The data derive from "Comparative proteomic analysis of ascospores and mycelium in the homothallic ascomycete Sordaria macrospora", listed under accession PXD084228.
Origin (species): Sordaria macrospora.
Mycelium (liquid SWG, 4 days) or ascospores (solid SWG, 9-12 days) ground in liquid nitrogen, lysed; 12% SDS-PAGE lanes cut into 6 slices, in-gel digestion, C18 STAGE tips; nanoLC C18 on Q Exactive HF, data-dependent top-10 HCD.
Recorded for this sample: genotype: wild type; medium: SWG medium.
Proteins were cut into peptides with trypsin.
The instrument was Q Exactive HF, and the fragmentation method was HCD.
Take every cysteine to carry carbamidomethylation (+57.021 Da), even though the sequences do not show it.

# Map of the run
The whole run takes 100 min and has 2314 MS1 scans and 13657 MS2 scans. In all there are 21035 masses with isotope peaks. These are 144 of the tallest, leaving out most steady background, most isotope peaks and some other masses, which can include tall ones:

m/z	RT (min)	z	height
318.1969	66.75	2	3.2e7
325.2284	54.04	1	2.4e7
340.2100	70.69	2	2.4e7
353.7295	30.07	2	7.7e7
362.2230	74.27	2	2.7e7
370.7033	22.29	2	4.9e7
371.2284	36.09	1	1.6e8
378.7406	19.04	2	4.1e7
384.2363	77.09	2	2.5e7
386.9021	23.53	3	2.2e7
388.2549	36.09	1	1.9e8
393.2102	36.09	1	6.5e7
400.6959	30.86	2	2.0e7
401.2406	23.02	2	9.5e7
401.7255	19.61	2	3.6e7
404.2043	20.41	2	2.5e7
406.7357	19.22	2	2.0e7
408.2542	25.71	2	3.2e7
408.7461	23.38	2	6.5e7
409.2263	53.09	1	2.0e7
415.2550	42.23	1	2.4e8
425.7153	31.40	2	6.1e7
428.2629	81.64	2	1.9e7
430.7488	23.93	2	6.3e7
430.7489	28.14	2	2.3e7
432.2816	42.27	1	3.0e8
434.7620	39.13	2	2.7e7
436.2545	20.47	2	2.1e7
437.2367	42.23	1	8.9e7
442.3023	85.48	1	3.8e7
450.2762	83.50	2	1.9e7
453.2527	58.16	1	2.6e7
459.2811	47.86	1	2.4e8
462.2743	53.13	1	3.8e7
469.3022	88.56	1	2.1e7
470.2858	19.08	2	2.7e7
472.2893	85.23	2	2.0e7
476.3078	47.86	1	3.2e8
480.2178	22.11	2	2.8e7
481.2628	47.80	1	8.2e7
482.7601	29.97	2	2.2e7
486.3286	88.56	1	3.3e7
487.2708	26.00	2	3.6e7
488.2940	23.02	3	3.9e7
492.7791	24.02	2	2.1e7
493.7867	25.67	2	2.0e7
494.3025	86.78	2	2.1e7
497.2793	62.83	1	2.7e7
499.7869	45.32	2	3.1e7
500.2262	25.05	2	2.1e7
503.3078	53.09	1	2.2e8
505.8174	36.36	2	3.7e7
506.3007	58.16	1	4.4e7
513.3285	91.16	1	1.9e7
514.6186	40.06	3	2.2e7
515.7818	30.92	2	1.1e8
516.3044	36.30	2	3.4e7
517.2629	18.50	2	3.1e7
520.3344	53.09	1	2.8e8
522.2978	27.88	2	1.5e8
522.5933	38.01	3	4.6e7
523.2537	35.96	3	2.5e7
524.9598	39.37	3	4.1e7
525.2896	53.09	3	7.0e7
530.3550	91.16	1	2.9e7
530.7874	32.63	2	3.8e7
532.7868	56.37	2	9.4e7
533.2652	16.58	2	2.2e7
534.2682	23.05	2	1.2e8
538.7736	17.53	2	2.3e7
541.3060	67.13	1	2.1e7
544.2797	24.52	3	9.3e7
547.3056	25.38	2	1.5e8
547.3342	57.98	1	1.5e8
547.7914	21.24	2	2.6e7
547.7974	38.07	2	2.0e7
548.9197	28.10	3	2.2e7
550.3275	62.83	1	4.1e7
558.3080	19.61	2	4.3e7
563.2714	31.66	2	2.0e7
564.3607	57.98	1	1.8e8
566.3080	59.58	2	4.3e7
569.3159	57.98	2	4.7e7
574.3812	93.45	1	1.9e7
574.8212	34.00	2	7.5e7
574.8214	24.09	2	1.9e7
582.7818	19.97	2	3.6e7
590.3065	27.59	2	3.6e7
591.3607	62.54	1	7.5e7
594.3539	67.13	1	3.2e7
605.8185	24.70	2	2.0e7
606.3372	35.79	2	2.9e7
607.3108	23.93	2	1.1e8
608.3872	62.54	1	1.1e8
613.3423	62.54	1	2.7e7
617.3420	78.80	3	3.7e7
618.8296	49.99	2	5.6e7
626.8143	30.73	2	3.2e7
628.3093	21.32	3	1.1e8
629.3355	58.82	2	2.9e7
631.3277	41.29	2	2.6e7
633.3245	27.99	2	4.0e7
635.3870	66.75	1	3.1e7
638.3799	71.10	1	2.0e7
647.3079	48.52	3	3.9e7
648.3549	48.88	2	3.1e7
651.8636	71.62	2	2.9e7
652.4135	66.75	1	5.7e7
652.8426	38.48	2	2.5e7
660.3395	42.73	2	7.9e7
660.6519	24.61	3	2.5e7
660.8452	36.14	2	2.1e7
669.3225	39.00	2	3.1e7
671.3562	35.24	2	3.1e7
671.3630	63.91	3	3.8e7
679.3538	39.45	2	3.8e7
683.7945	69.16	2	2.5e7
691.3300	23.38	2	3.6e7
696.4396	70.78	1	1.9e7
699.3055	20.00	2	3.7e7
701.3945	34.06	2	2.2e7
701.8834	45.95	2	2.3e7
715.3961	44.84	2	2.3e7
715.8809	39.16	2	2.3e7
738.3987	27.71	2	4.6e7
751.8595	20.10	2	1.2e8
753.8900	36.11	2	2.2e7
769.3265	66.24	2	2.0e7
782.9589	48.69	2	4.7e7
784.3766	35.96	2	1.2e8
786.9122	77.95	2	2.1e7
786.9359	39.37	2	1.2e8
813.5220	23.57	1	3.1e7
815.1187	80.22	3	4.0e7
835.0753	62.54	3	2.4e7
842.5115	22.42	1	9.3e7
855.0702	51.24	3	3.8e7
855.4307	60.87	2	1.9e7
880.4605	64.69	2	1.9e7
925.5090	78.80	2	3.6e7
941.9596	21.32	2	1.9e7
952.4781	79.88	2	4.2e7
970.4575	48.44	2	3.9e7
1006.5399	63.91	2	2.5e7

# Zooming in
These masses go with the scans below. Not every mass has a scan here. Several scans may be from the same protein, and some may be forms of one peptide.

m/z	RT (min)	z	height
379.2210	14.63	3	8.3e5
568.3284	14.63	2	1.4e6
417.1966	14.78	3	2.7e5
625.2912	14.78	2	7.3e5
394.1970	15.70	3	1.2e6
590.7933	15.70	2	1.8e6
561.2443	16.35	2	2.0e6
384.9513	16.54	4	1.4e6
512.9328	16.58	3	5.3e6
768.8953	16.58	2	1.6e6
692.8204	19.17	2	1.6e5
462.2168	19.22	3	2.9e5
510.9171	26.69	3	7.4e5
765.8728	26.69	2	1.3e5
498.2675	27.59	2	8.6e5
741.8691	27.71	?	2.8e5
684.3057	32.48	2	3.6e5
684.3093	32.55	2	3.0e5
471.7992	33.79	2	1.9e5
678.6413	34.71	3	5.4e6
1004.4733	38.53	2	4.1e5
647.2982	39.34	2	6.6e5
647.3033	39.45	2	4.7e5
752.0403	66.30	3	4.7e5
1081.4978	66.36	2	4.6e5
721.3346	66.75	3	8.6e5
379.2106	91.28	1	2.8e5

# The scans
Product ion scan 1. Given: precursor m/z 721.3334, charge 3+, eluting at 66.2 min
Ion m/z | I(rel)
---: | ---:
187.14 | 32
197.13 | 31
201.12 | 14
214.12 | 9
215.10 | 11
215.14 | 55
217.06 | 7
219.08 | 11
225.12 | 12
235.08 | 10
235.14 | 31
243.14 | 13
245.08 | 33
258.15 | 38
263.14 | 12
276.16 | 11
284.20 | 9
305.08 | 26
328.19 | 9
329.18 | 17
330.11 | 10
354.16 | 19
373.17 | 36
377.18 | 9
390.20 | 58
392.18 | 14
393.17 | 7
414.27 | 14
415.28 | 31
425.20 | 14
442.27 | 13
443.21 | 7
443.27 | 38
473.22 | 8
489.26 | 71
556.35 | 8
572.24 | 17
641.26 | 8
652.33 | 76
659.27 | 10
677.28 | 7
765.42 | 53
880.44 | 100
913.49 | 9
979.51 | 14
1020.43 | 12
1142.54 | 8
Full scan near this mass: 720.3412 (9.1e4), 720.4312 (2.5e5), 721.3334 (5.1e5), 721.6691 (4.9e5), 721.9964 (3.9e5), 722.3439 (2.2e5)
Peptide call: ELEAM(ox)SVDEYVDLYVNEK
Probability correct: 99%
Source protein: 2-methylcitrate dehydratase (SMACR_01359, A0A8S8ZW27)
Peak assignments: 214.12 is VN internal, 215.10 is VD internal, 215.14 is a2, 219.08 is AM(ox) internal, 225.12 is b2-18, 235.08 is M(ox)S internal, 235.14 is YV-28 internal, 243.14 is b2, 245.08 is DE internal, 258.15 is y2-18, 263.14 is YV internal, 276.16 is y2, 328.19 is VDL internal, 354.16 is b3-18, 373.17 is y3-17, 390.20 is y3, 392.18 is EYV internal, 425.20 is b4-18, 443.21 is b4, 489.26 is y4, 572.24 is b5-18, 652.33 is y5, 659.27 is b6-18, 677.28 is b6, 765.42 is y6, 880.44 is y7, 979.51 is y8, 1020.43 is b9

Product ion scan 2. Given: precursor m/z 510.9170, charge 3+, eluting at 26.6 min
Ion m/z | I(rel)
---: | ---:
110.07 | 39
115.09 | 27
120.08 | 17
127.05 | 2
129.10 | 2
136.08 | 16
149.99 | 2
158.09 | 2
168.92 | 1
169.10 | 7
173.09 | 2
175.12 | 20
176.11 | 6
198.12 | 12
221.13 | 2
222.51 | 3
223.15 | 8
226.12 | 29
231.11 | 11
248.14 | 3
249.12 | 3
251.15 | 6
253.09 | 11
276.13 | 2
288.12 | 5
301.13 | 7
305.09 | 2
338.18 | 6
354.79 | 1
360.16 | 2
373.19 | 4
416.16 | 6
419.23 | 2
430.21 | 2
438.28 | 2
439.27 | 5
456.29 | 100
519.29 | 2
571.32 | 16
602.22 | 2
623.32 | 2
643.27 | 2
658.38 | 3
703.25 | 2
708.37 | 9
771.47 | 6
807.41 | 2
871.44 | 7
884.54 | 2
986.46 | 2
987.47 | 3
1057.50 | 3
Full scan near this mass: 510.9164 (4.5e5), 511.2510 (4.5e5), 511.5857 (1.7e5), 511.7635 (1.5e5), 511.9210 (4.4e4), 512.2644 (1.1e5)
Peptide call: PQFTADYHDPALR
Probability correct: 99%
Source protein: 2-methylcitrate dehydratase (SMACR_01359, A0A8S8ZW27)
Peak assignments: 110.07 is imm(H), 120.08 is imm(F), 136.08 is imm(Y), 158.09 is y1-17, 169.10 is PA internal, 173.09 is TA internal, 175.12 is y1, 198.12 is a2, 221.13 is FT-28 internal, 226.12 is b2, 231.11 is FT-18 internal, 248.14 is QF-28 internal, 249.12 is FT internal, 253.09 is HD internal, 276.13 is QF internal, 288.12 is TAD internal, 301.13 is YH internal, 373.19 is b3, 416.16 is DYH internal, 438.28 is y4-18, 439.27 is y4-17, 456.29 is y4, 571.32 is y5, 643.27 is b6-17, 708.37 is y6, 871.44 is y7, 986.46 is y8, 1057.50 is y9

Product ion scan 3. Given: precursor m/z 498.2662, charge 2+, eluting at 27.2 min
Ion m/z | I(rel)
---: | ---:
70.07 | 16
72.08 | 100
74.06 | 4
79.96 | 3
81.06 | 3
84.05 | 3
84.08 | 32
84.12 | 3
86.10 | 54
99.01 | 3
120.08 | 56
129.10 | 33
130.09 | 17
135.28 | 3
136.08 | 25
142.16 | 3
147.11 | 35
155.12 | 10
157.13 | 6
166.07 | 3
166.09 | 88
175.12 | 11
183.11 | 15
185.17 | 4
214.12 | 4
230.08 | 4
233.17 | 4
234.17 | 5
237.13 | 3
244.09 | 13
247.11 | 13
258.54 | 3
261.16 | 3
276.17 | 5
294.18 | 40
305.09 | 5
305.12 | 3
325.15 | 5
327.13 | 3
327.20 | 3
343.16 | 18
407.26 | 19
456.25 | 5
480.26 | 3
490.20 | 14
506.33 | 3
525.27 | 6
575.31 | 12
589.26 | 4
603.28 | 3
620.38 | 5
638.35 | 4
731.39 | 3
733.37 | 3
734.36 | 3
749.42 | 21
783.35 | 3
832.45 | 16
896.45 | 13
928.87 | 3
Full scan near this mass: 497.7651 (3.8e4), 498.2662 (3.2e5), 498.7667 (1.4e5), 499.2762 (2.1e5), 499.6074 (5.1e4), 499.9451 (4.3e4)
Peptide call: VM(ox)ENVLFK
Probability correct: 99%
Source protein: 2-methylcitrate dehydratase (SMACR_01359, A0A8S8ZW27)
Peak assignments: 72.08 is imm(V), 84.05 is imm(E-18), 84.08 is imm(K-17), 86.10 is imm(L/I), 120.08 is imm(F), 129.10 is y1-18, 130.09 is y1-17, 147.11 is y1, 183.11 is b2-64, 214.12 is NV internal, 233.17 is LF-28 internal, 244.09 is EN internal, 247.11 is b2, 261.16 is LF internal, 276.17 is y2-18, 294.18 is y2, 325.15 is ENV-18 internal, 327.20 is NVL internal, 343.16 is ENV internal, 407.26 is y3, 456.25 is ENVL internal, 490.20 is b4, 506.33 is y4, 525.27 is b5-64, 589.26 is b5, 620.38 is y5, 638.35 is b6-64, 749.42 is y6, 896.45 is y7

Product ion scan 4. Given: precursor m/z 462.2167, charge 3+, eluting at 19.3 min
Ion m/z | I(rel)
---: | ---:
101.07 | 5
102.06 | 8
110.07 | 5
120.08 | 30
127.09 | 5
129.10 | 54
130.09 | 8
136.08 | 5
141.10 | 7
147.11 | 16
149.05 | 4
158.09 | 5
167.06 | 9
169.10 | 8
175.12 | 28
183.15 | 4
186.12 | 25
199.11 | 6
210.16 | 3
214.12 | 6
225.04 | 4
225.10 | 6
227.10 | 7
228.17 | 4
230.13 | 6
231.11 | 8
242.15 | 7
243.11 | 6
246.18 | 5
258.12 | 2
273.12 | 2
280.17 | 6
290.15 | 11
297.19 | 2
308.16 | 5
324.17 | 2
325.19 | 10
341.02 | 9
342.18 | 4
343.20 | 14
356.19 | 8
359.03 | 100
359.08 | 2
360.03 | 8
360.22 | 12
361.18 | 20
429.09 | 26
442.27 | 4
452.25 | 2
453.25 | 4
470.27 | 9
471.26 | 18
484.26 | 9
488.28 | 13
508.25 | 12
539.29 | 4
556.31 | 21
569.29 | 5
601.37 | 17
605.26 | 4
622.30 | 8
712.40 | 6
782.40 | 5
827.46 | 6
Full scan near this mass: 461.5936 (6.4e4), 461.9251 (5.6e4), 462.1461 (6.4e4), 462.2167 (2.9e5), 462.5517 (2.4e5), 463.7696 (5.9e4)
Peptide call: QFKPM(ox)DNFADR
Probability correct: 99%
Source protein: 2-methylcitrate dehydratase (SMACR_01359, A0A8S8ZW27)
Peak assignments: 101.07 is a1, 120.08 is imm(F), 158.09 is y1-17, 175.12 is y1, 258.12 is b2-18, 273.12 is y2-17, 290.15 is y2, 361.18 is y3, 484.26 is b4-17, 508.25 is y4, 622.30 is y5

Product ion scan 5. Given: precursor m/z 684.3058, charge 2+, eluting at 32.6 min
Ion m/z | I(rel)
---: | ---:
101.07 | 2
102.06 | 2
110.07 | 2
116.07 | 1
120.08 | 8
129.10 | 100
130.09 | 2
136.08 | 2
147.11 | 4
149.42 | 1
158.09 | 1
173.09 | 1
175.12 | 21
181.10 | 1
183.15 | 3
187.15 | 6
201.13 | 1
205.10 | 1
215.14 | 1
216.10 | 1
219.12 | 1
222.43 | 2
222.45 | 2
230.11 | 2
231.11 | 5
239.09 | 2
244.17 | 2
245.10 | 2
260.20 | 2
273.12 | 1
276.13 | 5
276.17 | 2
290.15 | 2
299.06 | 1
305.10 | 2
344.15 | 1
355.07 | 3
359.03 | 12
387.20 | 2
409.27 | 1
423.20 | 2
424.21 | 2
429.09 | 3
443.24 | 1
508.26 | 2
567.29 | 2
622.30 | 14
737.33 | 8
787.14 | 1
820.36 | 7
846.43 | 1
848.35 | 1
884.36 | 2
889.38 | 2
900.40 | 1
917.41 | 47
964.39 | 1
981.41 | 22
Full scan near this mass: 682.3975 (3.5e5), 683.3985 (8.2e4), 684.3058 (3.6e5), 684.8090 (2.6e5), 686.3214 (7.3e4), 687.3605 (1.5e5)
Against scan 4, the neutral mass is about 17.03 Da lighter. The peaks in common include scan 4's y1, y2, y4 and y5.
Peptide call: (pyro)-QFKPM(ox)DNFADR
Probability correct: 99%
Source protein: 2-methylcitrate dehydratase (SMACR_01359, A0A8S8ZW27)
Peak assignments: 101.07 is imm(Q), 120.08 is imm(F), 158.09 is y1-17, 175.12 is y1, 231.11 is a2, 273.12 is y2-17, 290.15 is y2, 344.15 is y3-17, 387.20 is b3, 508.26 is y4, 622.30 is y5, 737.33 is y6, 820.36 is y7-64, 884.36 is y7, 917.41 is y8-64, 964.39 is y8-17, 981.41 is y8

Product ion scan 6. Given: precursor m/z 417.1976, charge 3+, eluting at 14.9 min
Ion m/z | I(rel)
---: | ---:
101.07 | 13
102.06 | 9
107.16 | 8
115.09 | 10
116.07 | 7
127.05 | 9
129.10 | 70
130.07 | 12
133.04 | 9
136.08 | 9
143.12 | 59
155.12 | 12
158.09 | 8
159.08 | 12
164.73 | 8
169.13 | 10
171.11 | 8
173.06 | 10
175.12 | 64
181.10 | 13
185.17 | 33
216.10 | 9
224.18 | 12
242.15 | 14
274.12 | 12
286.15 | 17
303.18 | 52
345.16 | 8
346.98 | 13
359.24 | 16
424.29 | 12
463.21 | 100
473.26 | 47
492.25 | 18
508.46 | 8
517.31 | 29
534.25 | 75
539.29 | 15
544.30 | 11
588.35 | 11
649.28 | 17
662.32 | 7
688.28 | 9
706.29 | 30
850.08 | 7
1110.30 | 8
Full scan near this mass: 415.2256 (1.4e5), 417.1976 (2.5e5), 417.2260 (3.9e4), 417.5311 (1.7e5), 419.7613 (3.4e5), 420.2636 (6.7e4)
Peptide call: KSWAAGDACQR
Probability correct: 99%
Source protein: 2-methylcitrate dehydratase (SMACR_01359, A0A8S8ZW27)
Peak assignments: 101.07 is imm(Q), 133.04 is imm(C(cam)), 158.09 is y1-17, 173.06 is GD internal, 175.12 is y1, 274.12 is SW internal, 286.15 is y2-17, 303.18 is y2, 345.16 is SWA internal, 463.21 is y3, 473.26 is b4, 534.25 is y4, 544.30 is b5, 649.28 is y5, 688.28 is y6-18, 706.29 is y6

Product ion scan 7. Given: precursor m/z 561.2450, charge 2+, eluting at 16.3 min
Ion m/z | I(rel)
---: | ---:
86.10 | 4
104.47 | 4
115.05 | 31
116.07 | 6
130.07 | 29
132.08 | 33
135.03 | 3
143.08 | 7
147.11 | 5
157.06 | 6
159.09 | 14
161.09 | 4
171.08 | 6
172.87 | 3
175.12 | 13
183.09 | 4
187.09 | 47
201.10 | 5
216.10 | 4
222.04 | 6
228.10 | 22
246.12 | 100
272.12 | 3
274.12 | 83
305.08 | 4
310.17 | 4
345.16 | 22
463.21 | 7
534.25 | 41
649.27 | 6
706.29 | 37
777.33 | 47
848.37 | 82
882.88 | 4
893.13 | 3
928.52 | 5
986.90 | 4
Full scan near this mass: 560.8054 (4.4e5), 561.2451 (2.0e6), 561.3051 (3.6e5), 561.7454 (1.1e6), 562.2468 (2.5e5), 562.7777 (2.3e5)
Against scan 6, the neutral mass is about 128.10 Da lighter. Shared peaks include that scan's y1, y3, y4, y5 and y6. Shifted by that mass: that scan's b4 to 345.16 (b3 here).
Peptide call: SWAAGDACQR
Probability correct: 99%
Source protein: 2-methylcitrate dehydratase (SMACR_01359, A0A8S8ZW27)
Peak assignments: 143.08 is AA internal, 159.09 is imm(W), 175.12 is y1, 246.12 is a2, 274.12 is b2, 345.16 is b3, 463.21 is y3, 534.25 is y4, 649.27 is y5, 706.29 is y6, 777.33 is y7, 848.37 is y8

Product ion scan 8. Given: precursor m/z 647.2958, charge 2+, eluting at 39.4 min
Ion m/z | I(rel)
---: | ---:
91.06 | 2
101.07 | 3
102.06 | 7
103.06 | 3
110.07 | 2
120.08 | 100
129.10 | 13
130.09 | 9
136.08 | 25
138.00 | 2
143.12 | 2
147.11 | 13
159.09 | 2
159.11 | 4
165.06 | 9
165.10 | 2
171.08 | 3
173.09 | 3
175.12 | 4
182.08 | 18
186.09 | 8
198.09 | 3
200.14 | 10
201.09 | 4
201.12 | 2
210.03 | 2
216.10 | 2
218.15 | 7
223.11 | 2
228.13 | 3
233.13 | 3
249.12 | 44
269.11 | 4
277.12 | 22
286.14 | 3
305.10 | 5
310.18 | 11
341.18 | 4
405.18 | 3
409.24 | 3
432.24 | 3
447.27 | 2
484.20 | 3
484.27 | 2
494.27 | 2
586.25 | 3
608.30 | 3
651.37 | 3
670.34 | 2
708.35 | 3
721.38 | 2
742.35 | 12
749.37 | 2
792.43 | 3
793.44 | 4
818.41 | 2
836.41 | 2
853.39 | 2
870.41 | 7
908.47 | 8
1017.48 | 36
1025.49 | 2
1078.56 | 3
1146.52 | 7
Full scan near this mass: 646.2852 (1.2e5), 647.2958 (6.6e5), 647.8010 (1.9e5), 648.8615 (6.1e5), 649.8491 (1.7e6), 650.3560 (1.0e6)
Peptide call: FEFQRPYGSY
Probability correct: 99%
Source protein: 2-methylcitrate dehydratase (SMACR_01359, A0A8S8ZW27)
Peak assignments: 101.07 is imm(Q), 102.06 is imm(E), 120.08 is imm(F), 136.08 is imm(Y), 182.08 is y1, 249.12 is a2, 269.11 is y2, 277.12 is b2, 432.24 is FQR internal, 586.25 is y5, 708.35 is b5, 742.35 is y6, 853.39 is y7-17, 870.41 is y7, 1017.48 is y8, 1025.49 is b8, 1146.52 is y9

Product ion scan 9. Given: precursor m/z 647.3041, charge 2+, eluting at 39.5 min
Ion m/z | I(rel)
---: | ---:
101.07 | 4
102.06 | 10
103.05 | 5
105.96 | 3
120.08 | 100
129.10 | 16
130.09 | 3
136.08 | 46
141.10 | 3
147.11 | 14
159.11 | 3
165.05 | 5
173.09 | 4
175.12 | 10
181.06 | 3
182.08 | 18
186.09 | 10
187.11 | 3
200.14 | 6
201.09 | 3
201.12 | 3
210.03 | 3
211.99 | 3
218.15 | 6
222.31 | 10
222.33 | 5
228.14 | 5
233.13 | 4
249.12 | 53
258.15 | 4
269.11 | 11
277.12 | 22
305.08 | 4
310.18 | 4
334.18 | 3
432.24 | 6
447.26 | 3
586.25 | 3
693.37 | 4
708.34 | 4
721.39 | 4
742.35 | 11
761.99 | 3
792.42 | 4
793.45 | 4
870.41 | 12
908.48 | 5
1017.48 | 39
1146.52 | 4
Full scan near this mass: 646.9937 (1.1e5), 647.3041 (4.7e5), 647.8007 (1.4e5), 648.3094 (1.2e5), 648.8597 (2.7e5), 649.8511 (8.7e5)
The same precursor as scan 8 and at about the same time. Recurring here: that scan's b5, y1, y2, y5, y6, y7, y8 and y9.
Peptide call: FEFQRPYGSY
Probability correct: 99%
Source protein: 2-methylcitrate dehydratase (SMACR_01359, A0A8S8ZW27)
Peak assignments: 101.07 is imm(Q), 102.06 is imm(E), 120.08 is imm(F), 136.08 is imm(Y), 182.08 is y1, 249.12 is a2, 269.11 is y2, 277.12 is b2, 432.24 is FQR internal, 586.25 is y5, 708.34 is b5, 742.35 is y6, 870.41 is y7, 1017.48 is y8, 1146.52 is y9

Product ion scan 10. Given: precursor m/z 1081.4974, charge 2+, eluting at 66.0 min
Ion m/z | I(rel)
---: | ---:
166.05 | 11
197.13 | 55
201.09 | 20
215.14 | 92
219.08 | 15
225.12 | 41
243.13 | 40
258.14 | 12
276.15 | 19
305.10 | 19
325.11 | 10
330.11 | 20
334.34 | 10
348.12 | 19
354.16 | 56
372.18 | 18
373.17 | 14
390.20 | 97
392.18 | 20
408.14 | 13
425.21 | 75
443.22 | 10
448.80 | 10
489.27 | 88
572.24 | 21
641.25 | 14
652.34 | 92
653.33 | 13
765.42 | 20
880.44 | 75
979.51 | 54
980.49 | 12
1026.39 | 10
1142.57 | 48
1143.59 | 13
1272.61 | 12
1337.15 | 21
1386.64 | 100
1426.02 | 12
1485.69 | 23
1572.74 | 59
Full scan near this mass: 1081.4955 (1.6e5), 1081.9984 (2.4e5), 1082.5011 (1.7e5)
The same neutral mass as scan 1, in a different charge state and at about the same time. Shared peaks include scan 1's b4, y2, y3, y4, y5, y6, y7 and y8.
Peptide call: ELEAM(ox)SVDEYVDLYVNEK
Probability correct: 99%
Source protein: 2-methylcitrate dehydratase (SMACR_01359, A0A8S8ZW27)
Peak assignments: 201.09 is EA internal, 215.14 is a2, 219.08 is AM(ox) internal, 225.12 is b2-18, 243.13 is b2, 258.14 is y2-18, 276.15 is y2, 330.11 is EAM(ox)-18 internal, 348.12 is EAM(ox) internal, 354.16 is b3-18, 372.18 is b3, 373.17 is y3-17, 390.20 is y3, 392.18 is EYV internal, 408.14 is DEY internal, 425.21 is b4-18, 443.22 is b4, 489.27 is y4, 572.24 is b5-18, 652.34 is y5, 765.42 is y6, 880.44 is y7, 979.51 is y8, 1142.57 is y9, 1386.64 is y11, 1485.69 is y12, 1572.74 is y13

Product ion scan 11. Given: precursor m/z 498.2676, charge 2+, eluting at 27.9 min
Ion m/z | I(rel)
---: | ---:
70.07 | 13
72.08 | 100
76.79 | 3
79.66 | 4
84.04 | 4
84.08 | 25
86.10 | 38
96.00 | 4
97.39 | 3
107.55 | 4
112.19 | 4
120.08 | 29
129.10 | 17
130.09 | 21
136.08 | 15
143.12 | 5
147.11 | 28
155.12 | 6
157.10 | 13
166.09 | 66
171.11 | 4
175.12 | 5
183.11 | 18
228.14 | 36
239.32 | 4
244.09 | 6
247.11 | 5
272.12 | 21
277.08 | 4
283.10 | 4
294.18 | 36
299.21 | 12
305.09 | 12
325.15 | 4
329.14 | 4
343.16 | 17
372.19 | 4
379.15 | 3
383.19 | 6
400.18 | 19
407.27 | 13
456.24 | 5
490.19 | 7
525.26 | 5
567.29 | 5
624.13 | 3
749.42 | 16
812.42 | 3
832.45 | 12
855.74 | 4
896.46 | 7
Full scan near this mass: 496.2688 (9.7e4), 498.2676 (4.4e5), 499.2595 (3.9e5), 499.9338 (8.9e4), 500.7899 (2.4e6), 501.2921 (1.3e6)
The same precursor as scan 3. Recurring here: that scan's b2, b4, y1, y2, y3, y6 and y7.
Peptide call: VM(ox)ENVLFK
Probability correct: 99%
Source protein: 2-methylcitrate dehydratase (SMACR_01359, A0A8S8ZW27)
Peak assignments: 72.08 is imm(V), 84.04 is imm(E-18), 84.08 is imm(K-17), 86.10 is imm(L/I), 120.08 is imm(F), 129.10 is y1-18, 130.09 is y1-17, 147.11 is y1, 183.11 is b2-64, 244.09 is EN internal, 247.11 is b2, 277.08 is M(ox)E internal, 294.18 is y2, 325.15 is ENV-18 internal, 343.16 is ENV internal, 407.27 is y3, 456.24 is ENVL internal, 490.19 is b4, 749.42 is y6, 896.46 is y7

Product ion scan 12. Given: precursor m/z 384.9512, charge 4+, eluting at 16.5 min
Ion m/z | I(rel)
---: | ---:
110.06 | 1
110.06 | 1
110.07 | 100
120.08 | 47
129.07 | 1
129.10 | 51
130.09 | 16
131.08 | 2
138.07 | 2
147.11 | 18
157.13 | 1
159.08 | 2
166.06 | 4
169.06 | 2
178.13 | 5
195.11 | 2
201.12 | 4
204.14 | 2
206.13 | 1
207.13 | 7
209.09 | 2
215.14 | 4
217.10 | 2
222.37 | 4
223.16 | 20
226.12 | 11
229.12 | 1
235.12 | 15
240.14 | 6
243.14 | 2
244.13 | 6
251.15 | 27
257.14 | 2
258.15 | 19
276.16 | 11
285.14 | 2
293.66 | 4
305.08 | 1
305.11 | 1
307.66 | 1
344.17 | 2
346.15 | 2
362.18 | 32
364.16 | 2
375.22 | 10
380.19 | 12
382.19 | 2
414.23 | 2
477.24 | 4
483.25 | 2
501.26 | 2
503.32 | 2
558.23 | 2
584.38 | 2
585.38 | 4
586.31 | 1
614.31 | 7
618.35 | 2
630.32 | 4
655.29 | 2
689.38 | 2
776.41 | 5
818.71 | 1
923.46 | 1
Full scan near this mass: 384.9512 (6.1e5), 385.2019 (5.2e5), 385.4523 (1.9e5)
Peptide call: HLEPHFSADKVEK
Probability correct: 99%
Source protein: 2-methylcitrate dehydratase (SMACR_01359, A0A8S8ZW27)
Peak assignments: 110.07 is imm(H), 120.08 is imm(F), 129.10 is y1-18, 130.09 is y1-17, 131.08 is SA-28 internal, 147.11 is y1, 159.08 is SA internal, 201.12 is VE-28 internal, 215.14 is LE-28 internal, 223.16 is a2, 229.12 is VE internal, 235.12 is PH internal, 243.14 is LE internal, 244.13 is DK internal, 251.15 is b2, 257.14 is HF-28 internal, 258.15 is y2-18, 276.16 is y2, 285.14 is HF internal, 307.66 is b5^2+, 346.15 is EPH-18 internal, 362.18 is b3-18, 364.16 is EPH internal, 375.22 is y3, 380.19 is b3, 382.19 is PHF internal, 414.23 is ADKV internal, 477.24 is b4, 503.32 is y4, 586.31 is a5, 614.31 is b5, 618.35 is y5, 655.29 is PHFSAD internal, 689.38 is y6, 776.41 is y7

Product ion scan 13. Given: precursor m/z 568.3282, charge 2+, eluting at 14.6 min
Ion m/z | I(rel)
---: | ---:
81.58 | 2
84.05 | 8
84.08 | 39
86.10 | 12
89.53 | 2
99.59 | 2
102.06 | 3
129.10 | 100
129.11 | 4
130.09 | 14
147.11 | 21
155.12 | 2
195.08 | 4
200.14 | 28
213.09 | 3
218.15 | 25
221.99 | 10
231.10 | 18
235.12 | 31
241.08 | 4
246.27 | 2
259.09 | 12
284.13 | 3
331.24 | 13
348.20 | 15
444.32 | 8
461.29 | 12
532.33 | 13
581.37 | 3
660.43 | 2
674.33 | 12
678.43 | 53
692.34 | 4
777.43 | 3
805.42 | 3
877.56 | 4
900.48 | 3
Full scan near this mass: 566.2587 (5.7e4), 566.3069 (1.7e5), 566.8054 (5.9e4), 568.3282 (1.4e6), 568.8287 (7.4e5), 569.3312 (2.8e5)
Peptide call: EEAKPHILAK
Probability correct: 99%
Source protein: 2-methylcitrate dehydratase (SMACR_01359, A0A8S8ZW27)
Peak assignments: 84.05 is imm(E-18), 84.08 is imm(K-17), 86.10 is imm(L/I), 102.06 is a1, 129.10 is y1-18, 130.09 is y1-17, 147.11 is y1, 200.14 is y2-18, 218.15 is y2, 231.10 is a2, 235.12 is PH internal, 241.08 is b2-18, 259.09 is b2, 331.24 is y3, 348.20 is PHI internal, 444.32 is y4, 461.29 is PHIL internal, 532.33 is PHILA internal, 674.33 is b6-18, 678.43 is y6, 692.34 is b6, 777.43 is a7, 805.42 is b7, 877.56 is y8

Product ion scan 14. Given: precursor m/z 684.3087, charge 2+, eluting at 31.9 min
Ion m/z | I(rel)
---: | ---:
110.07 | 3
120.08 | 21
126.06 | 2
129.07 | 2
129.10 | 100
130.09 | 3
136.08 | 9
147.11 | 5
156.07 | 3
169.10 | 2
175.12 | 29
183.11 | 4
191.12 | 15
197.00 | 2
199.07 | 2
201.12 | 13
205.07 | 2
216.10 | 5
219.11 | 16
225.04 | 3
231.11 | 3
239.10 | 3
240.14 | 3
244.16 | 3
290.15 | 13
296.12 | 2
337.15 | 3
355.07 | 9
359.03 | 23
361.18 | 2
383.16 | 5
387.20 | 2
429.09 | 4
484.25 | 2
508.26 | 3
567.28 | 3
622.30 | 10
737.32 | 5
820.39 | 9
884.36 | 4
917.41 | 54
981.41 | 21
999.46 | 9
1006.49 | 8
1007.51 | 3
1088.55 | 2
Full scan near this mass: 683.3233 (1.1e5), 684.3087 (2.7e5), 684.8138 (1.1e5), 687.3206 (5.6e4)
Same precursor as scan 5. Shared peaks include that scan's b3, y1, y2, y4, y5, y6, y7 and y8.
Peptide call: (pyro)-QFKPM(ox)DNFADR
Probability correct: 99%
Source protein: 2-methylcitrate dehydratase (SMACR_01359, A0A8S8ZW27)
Peak assignments: 120.08 is imm(F), 175.12 is y1, 231.11 is a2, 290.15 is y2, 361.18 is y3, 387.20 is b3, 484.25 is b4, 508.26 is y4, 622.30 is y5, 737.32 is y6, 884.36 is y7, 917.41 is y8-64, 981.41 is y8

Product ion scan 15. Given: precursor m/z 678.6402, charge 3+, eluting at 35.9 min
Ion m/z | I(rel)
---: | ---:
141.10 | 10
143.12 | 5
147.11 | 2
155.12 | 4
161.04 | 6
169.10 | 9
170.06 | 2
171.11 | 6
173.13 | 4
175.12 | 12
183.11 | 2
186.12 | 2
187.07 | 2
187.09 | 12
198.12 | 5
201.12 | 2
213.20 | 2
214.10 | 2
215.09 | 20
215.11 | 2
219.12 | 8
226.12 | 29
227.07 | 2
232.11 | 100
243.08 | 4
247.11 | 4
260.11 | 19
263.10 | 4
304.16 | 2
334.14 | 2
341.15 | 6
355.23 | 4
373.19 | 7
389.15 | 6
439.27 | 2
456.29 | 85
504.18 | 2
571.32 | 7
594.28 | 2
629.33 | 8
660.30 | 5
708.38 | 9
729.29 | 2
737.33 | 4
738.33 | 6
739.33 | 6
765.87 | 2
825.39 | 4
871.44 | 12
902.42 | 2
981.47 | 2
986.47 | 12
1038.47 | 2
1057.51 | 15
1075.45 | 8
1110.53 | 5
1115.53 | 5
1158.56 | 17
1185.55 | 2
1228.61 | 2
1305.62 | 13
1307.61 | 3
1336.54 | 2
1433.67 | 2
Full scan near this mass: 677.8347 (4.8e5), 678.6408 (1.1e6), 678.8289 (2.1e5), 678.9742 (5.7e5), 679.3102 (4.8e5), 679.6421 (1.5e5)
Compared with scan 2, the neutral mass is about 503.17 Da heavier. The peaks in common include that scan's y1, y4, y5, y6, y7, y8 and y9. Moved by the same mass: that scan's b2 to 729.29 (b6 here).
Peptide call: CVEDPQFTADYHDPALR
Probability correct: 99%
Source protein: 2-methylcitrate dehydratase (SMACR_01359, A0A8S8ZW27)
Peak assignments: 141.10 is PA-28 internal, 169.10 is PA internal, 175.12 is y1, 187.07 is AD internal, 198.12 is PQ-28 internal, 226.12 is PQ internal, 232.11 is a2, 260.11 is b2, 341.15 is DPQ internal, 373.19 is PQF internal, 389.15 is b3, 439.27 is y4-17, 456.29 is y4, 504.18 is b4, 571.32 is y5, 660.30 is PQFTAD internal, 708.38 is y6, 729.29 is b6, 765.87 is y13^2+, 871.44 is y7, 986.47 is y8, 1057.51 is y9, 1158.56 is y10, 1305.62 is y11, 1433.67 is y12

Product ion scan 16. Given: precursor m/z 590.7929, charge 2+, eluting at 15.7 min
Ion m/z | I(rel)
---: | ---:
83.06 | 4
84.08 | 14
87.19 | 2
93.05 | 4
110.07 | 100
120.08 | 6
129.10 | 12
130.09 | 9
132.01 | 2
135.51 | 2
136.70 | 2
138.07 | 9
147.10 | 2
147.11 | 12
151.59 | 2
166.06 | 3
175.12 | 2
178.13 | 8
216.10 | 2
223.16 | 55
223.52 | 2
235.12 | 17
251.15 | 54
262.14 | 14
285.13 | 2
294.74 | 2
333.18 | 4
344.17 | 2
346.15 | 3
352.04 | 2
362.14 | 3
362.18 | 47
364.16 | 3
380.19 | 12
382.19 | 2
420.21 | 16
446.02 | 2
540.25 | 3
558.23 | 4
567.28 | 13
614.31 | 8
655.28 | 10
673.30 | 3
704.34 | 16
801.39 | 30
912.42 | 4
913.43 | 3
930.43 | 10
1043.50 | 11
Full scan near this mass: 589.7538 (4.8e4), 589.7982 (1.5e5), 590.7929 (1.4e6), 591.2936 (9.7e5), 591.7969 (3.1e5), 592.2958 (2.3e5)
Compared with scan 12, the neutral mass is about 356.20 Da lighter. Shared peaks include that scan's b2, b3, b5 and y1. Shifted by that mass: scan 12's y5 to 262.14 (y2 here), y6 to 333.18 (y3 here), y7 to 420.21 (y4 here).
Peptide call: HLEPHFSADK
Probability correct: 99%
Source protein: 2-methylcitrate dehydratase (SMACR_01359, A0A8S8ZW27)
Peak assignments: 84.08 is imm(K-17), 110.07 is imm(H), 120.08 is imm(F), 129.10 is y1-18, 130.09 is y1-17, 147.11 is y1, 223.16 is a2, 235.12 is PH internal, 251.15 is b2, 262.14 is y2, 285.13 is HF internal, 333.18 is y3, 346.15 is EPH-18 internal, 362.18 is b3-18, 364.16 is EPH internal, 380.19 is b3, 382.19 is PHF internal, 420.21 is y4, 540.25 is PHFSA internal, 567.28 is y5, 614.31 is b5, 655.28 is PHFSAD internal, 704.34 is y6, 801.39 is y7, 912.42 is y8-18, 930.43 is y8, 1043.50 is y9

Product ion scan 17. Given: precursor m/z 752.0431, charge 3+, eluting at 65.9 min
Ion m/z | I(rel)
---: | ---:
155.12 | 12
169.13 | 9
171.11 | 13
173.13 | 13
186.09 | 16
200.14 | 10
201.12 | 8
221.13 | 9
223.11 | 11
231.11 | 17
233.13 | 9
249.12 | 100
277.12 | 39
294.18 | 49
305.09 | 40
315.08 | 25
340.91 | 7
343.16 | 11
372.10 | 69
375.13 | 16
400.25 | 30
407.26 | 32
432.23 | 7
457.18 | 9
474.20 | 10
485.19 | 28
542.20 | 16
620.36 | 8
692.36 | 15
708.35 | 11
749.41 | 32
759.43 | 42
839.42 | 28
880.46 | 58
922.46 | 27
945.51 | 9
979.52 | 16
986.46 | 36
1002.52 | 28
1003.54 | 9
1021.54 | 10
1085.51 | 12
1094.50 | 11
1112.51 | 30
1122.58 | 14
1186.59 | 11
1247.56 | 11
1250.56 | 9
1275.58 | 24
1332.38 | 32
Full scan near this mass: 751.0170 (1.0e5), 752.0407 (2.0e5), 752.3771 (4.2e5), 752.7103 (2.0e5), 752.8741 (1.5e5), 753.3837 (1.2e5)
Against scan 11, the neutral mass is about 1258.59 Da heavier. Recurring here: scan 11's y2, y3 and y6.
Peptide call: FEFQRPYGSYVMENVLFK
Probability correct: 99%
Source protein: 2-methylcitrate dehydratase (SMACR_01359, A0A8S8ZW27)
Peak assignments: 249.12 is a2, 277.12 is b2, 294.18 is y2, 343.16 is ENV internal, 375.13 is MEN internal, 407.26 is y3, 432.23 is FQR internal, 474.20 is VMEN internal, 620.36 is y5, 708.35 is b5, 749.41 is y6, 880.46 is y7, 979.52 is y8, 1094.50 is b9-18, 1112.51 is b9, 1275.58 is b10

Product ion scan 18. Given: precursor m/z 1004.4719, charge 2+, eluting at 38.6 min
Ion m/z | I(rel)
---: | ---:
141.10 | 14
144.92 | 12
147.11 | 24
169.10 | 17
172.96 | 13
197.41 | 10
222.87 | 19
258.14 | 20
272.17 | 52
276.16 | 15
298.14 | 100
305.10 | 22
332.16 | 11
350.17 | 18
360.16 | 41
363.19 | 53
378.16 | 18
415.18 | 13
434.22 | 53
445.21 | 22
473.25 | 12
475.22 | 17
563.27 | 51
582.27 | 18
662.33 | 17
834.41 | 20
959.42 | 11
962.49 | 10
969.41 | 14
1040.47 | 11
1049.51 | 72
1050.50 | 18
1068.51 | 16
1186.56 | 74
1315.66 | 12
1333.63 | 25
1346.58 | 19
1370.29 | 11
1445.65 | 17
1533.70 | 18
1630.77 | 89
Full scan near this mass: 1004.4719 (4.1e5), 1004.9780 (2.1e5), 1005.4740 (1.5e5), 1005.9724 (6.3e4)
Peptide call: (fo)-VSYPAEFHSQTAVEASEK
Probability correct: 65%
Alternative assignments: VS(fo)YPAEFHSQTAVEASEK 10%
The site of the modification is ambiguous.
Source protein: 2-methylcitrate dehydratase (SMACR_01359, A0A8S8ZW27), if the peptide is right
Peak assignments for the leading candidate: 141.10 is PA-28 internal, 147.11 is y1, 169.10 is PA internal, 258.14 is y2-18, 276.16 is y2, 298.14 is PAE internal, 350.17 is a3, 360.16 is b3-18, 363.19 is y3, 378.16 is b3, 434.22 is y4, 445.21 is PAEF internal, 475.22 is b4, 563.27 is y5, 582.27 is PAEFH internal, 662.33 is y6, 834.41 is y8, 959.42 is b8, 962.49 is y9, 1049.51 is y10, 1186.56 is y11, 1333.63 is y12, 1346.58 is b12, 1445.65 is b13, 1533.70 is y14, 1630.77 is y15

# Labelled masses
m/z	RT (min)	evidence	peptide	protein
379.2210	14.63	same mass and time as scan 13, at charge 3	EEAKPHILAK	2-methylcitrate dehydratase (A0A8S8ZW27)
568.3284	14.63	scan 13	EEAKPHILAK	2-methylcitrate dehydratase (A0A8S8ZW27)
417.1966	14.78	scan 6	KSWAAGDACQR	2-methylcitrate dehydratase (A0A8S8ZW27)
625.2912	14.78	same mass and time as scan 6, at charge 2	KSWAAGDACQR	2-methylcitrate dehydratase (A0A8S8ZW27)
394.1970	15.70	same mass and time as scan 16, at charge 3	HLEPHFSADK	2-methylcitrate dehydratase (A0A8S8ZW27)
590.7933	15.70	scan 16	HLEPHFSADK	2-methylcitrate dehydratase (A0A8S8ZW27)
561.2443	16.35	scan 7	SWAAGDACQR	2-methylcitrate dehydratase (A0A8S8ZW27)
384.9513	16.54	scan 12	HLEPHFSADKVEK	2-methylcitrate dehydratase (A0A8S8ZW27)
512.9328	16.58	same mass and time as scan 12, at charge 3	HLEPHFSADKVEK	2-methylcitrate dehydratase (A0A8S8ZW27)
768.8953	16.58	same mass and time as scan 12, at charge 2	HLEPHFSADKVEK	2-methylcitrate dehydratase (A0A8S8ZW27)
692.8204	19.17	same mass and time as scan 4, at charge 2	QFKPM(ox)DNFADR	2-methylcitrate dehydratase (A0A8S8ZW27)
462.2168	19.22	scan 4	QFKPM(ox)DNFADR	2-methylcitrate dehydratase (A0A8S8ZW27)
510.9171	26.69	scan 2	PQFTADYHDPALR	2-methylcitrate dehydratase (A0A8S8ZW27)
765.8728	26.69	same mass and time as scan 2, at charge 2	PQFTADYHDPALR	2-methylcitrate dehydratase (A0A8S8ZW27)
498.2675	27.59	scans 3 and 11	VM(ox)ENVLFK	2-methylcitrate dehydratase (A0A8S8ZW27)
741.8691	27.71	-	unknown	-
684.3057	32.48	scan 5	(pyro)-QFKPM(ox)DNFADR	2-methylcitrate dehydratase (A0A8S8ZW27)
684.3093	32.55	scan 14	(pyro)-QFKPM(ox)DNFADR	2-methylcitrate dehydratase (A0A8S8ZW27)
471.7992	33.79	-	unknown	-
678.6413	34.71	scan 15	CVEDPQFTADYHDPALR	2-methylcitrate dehydratase (A0A8S8ZW27)
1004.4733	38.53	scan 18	(fo)-VSYPAEFHSQTAVEASEK (uncertain)	2-methylcitrate dehydratase (A0A8S8ZW27), if the peptide is right
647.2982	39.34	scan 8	FEFQRPYGSY	2-methylcitrate dehydratase (A0A8S8ZW27)
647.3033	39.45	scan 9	FEFQRPYGSY	2-methylcitrate dehydratase (A0A8S8ZW27)
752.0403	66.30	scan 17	FEFQRPYGSYVMENVLFK	2-methylcitrate dehydratase (A0A8S8ZW27)
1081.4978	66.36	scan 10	ELEAM(ox)SVDEYVDLYVNEK	2-methylcitrate dehydratase (A0A8S8ZW27)
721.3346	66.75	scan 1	ELEAM(ox)SVDEYVDLYVNEK	2-methylcitrate dehydratase (A0A8S8ZW27)
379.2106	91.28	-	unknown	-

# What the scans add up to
- Scans 1, 2, 3, 4, 5, 6, 7, 8, 9, 10, 11, 12, 13, 14, 15, 16 and 17: 12 peptides of 2-methylcitrate dehydratase (SMACR_01359, A0A8S8ZW27). These scans cover residues 294-304, 340-357, 408-418, 461-477, 509-518, 522-534 and 544-561 of its 566 residues. Scan 18 may belong here too.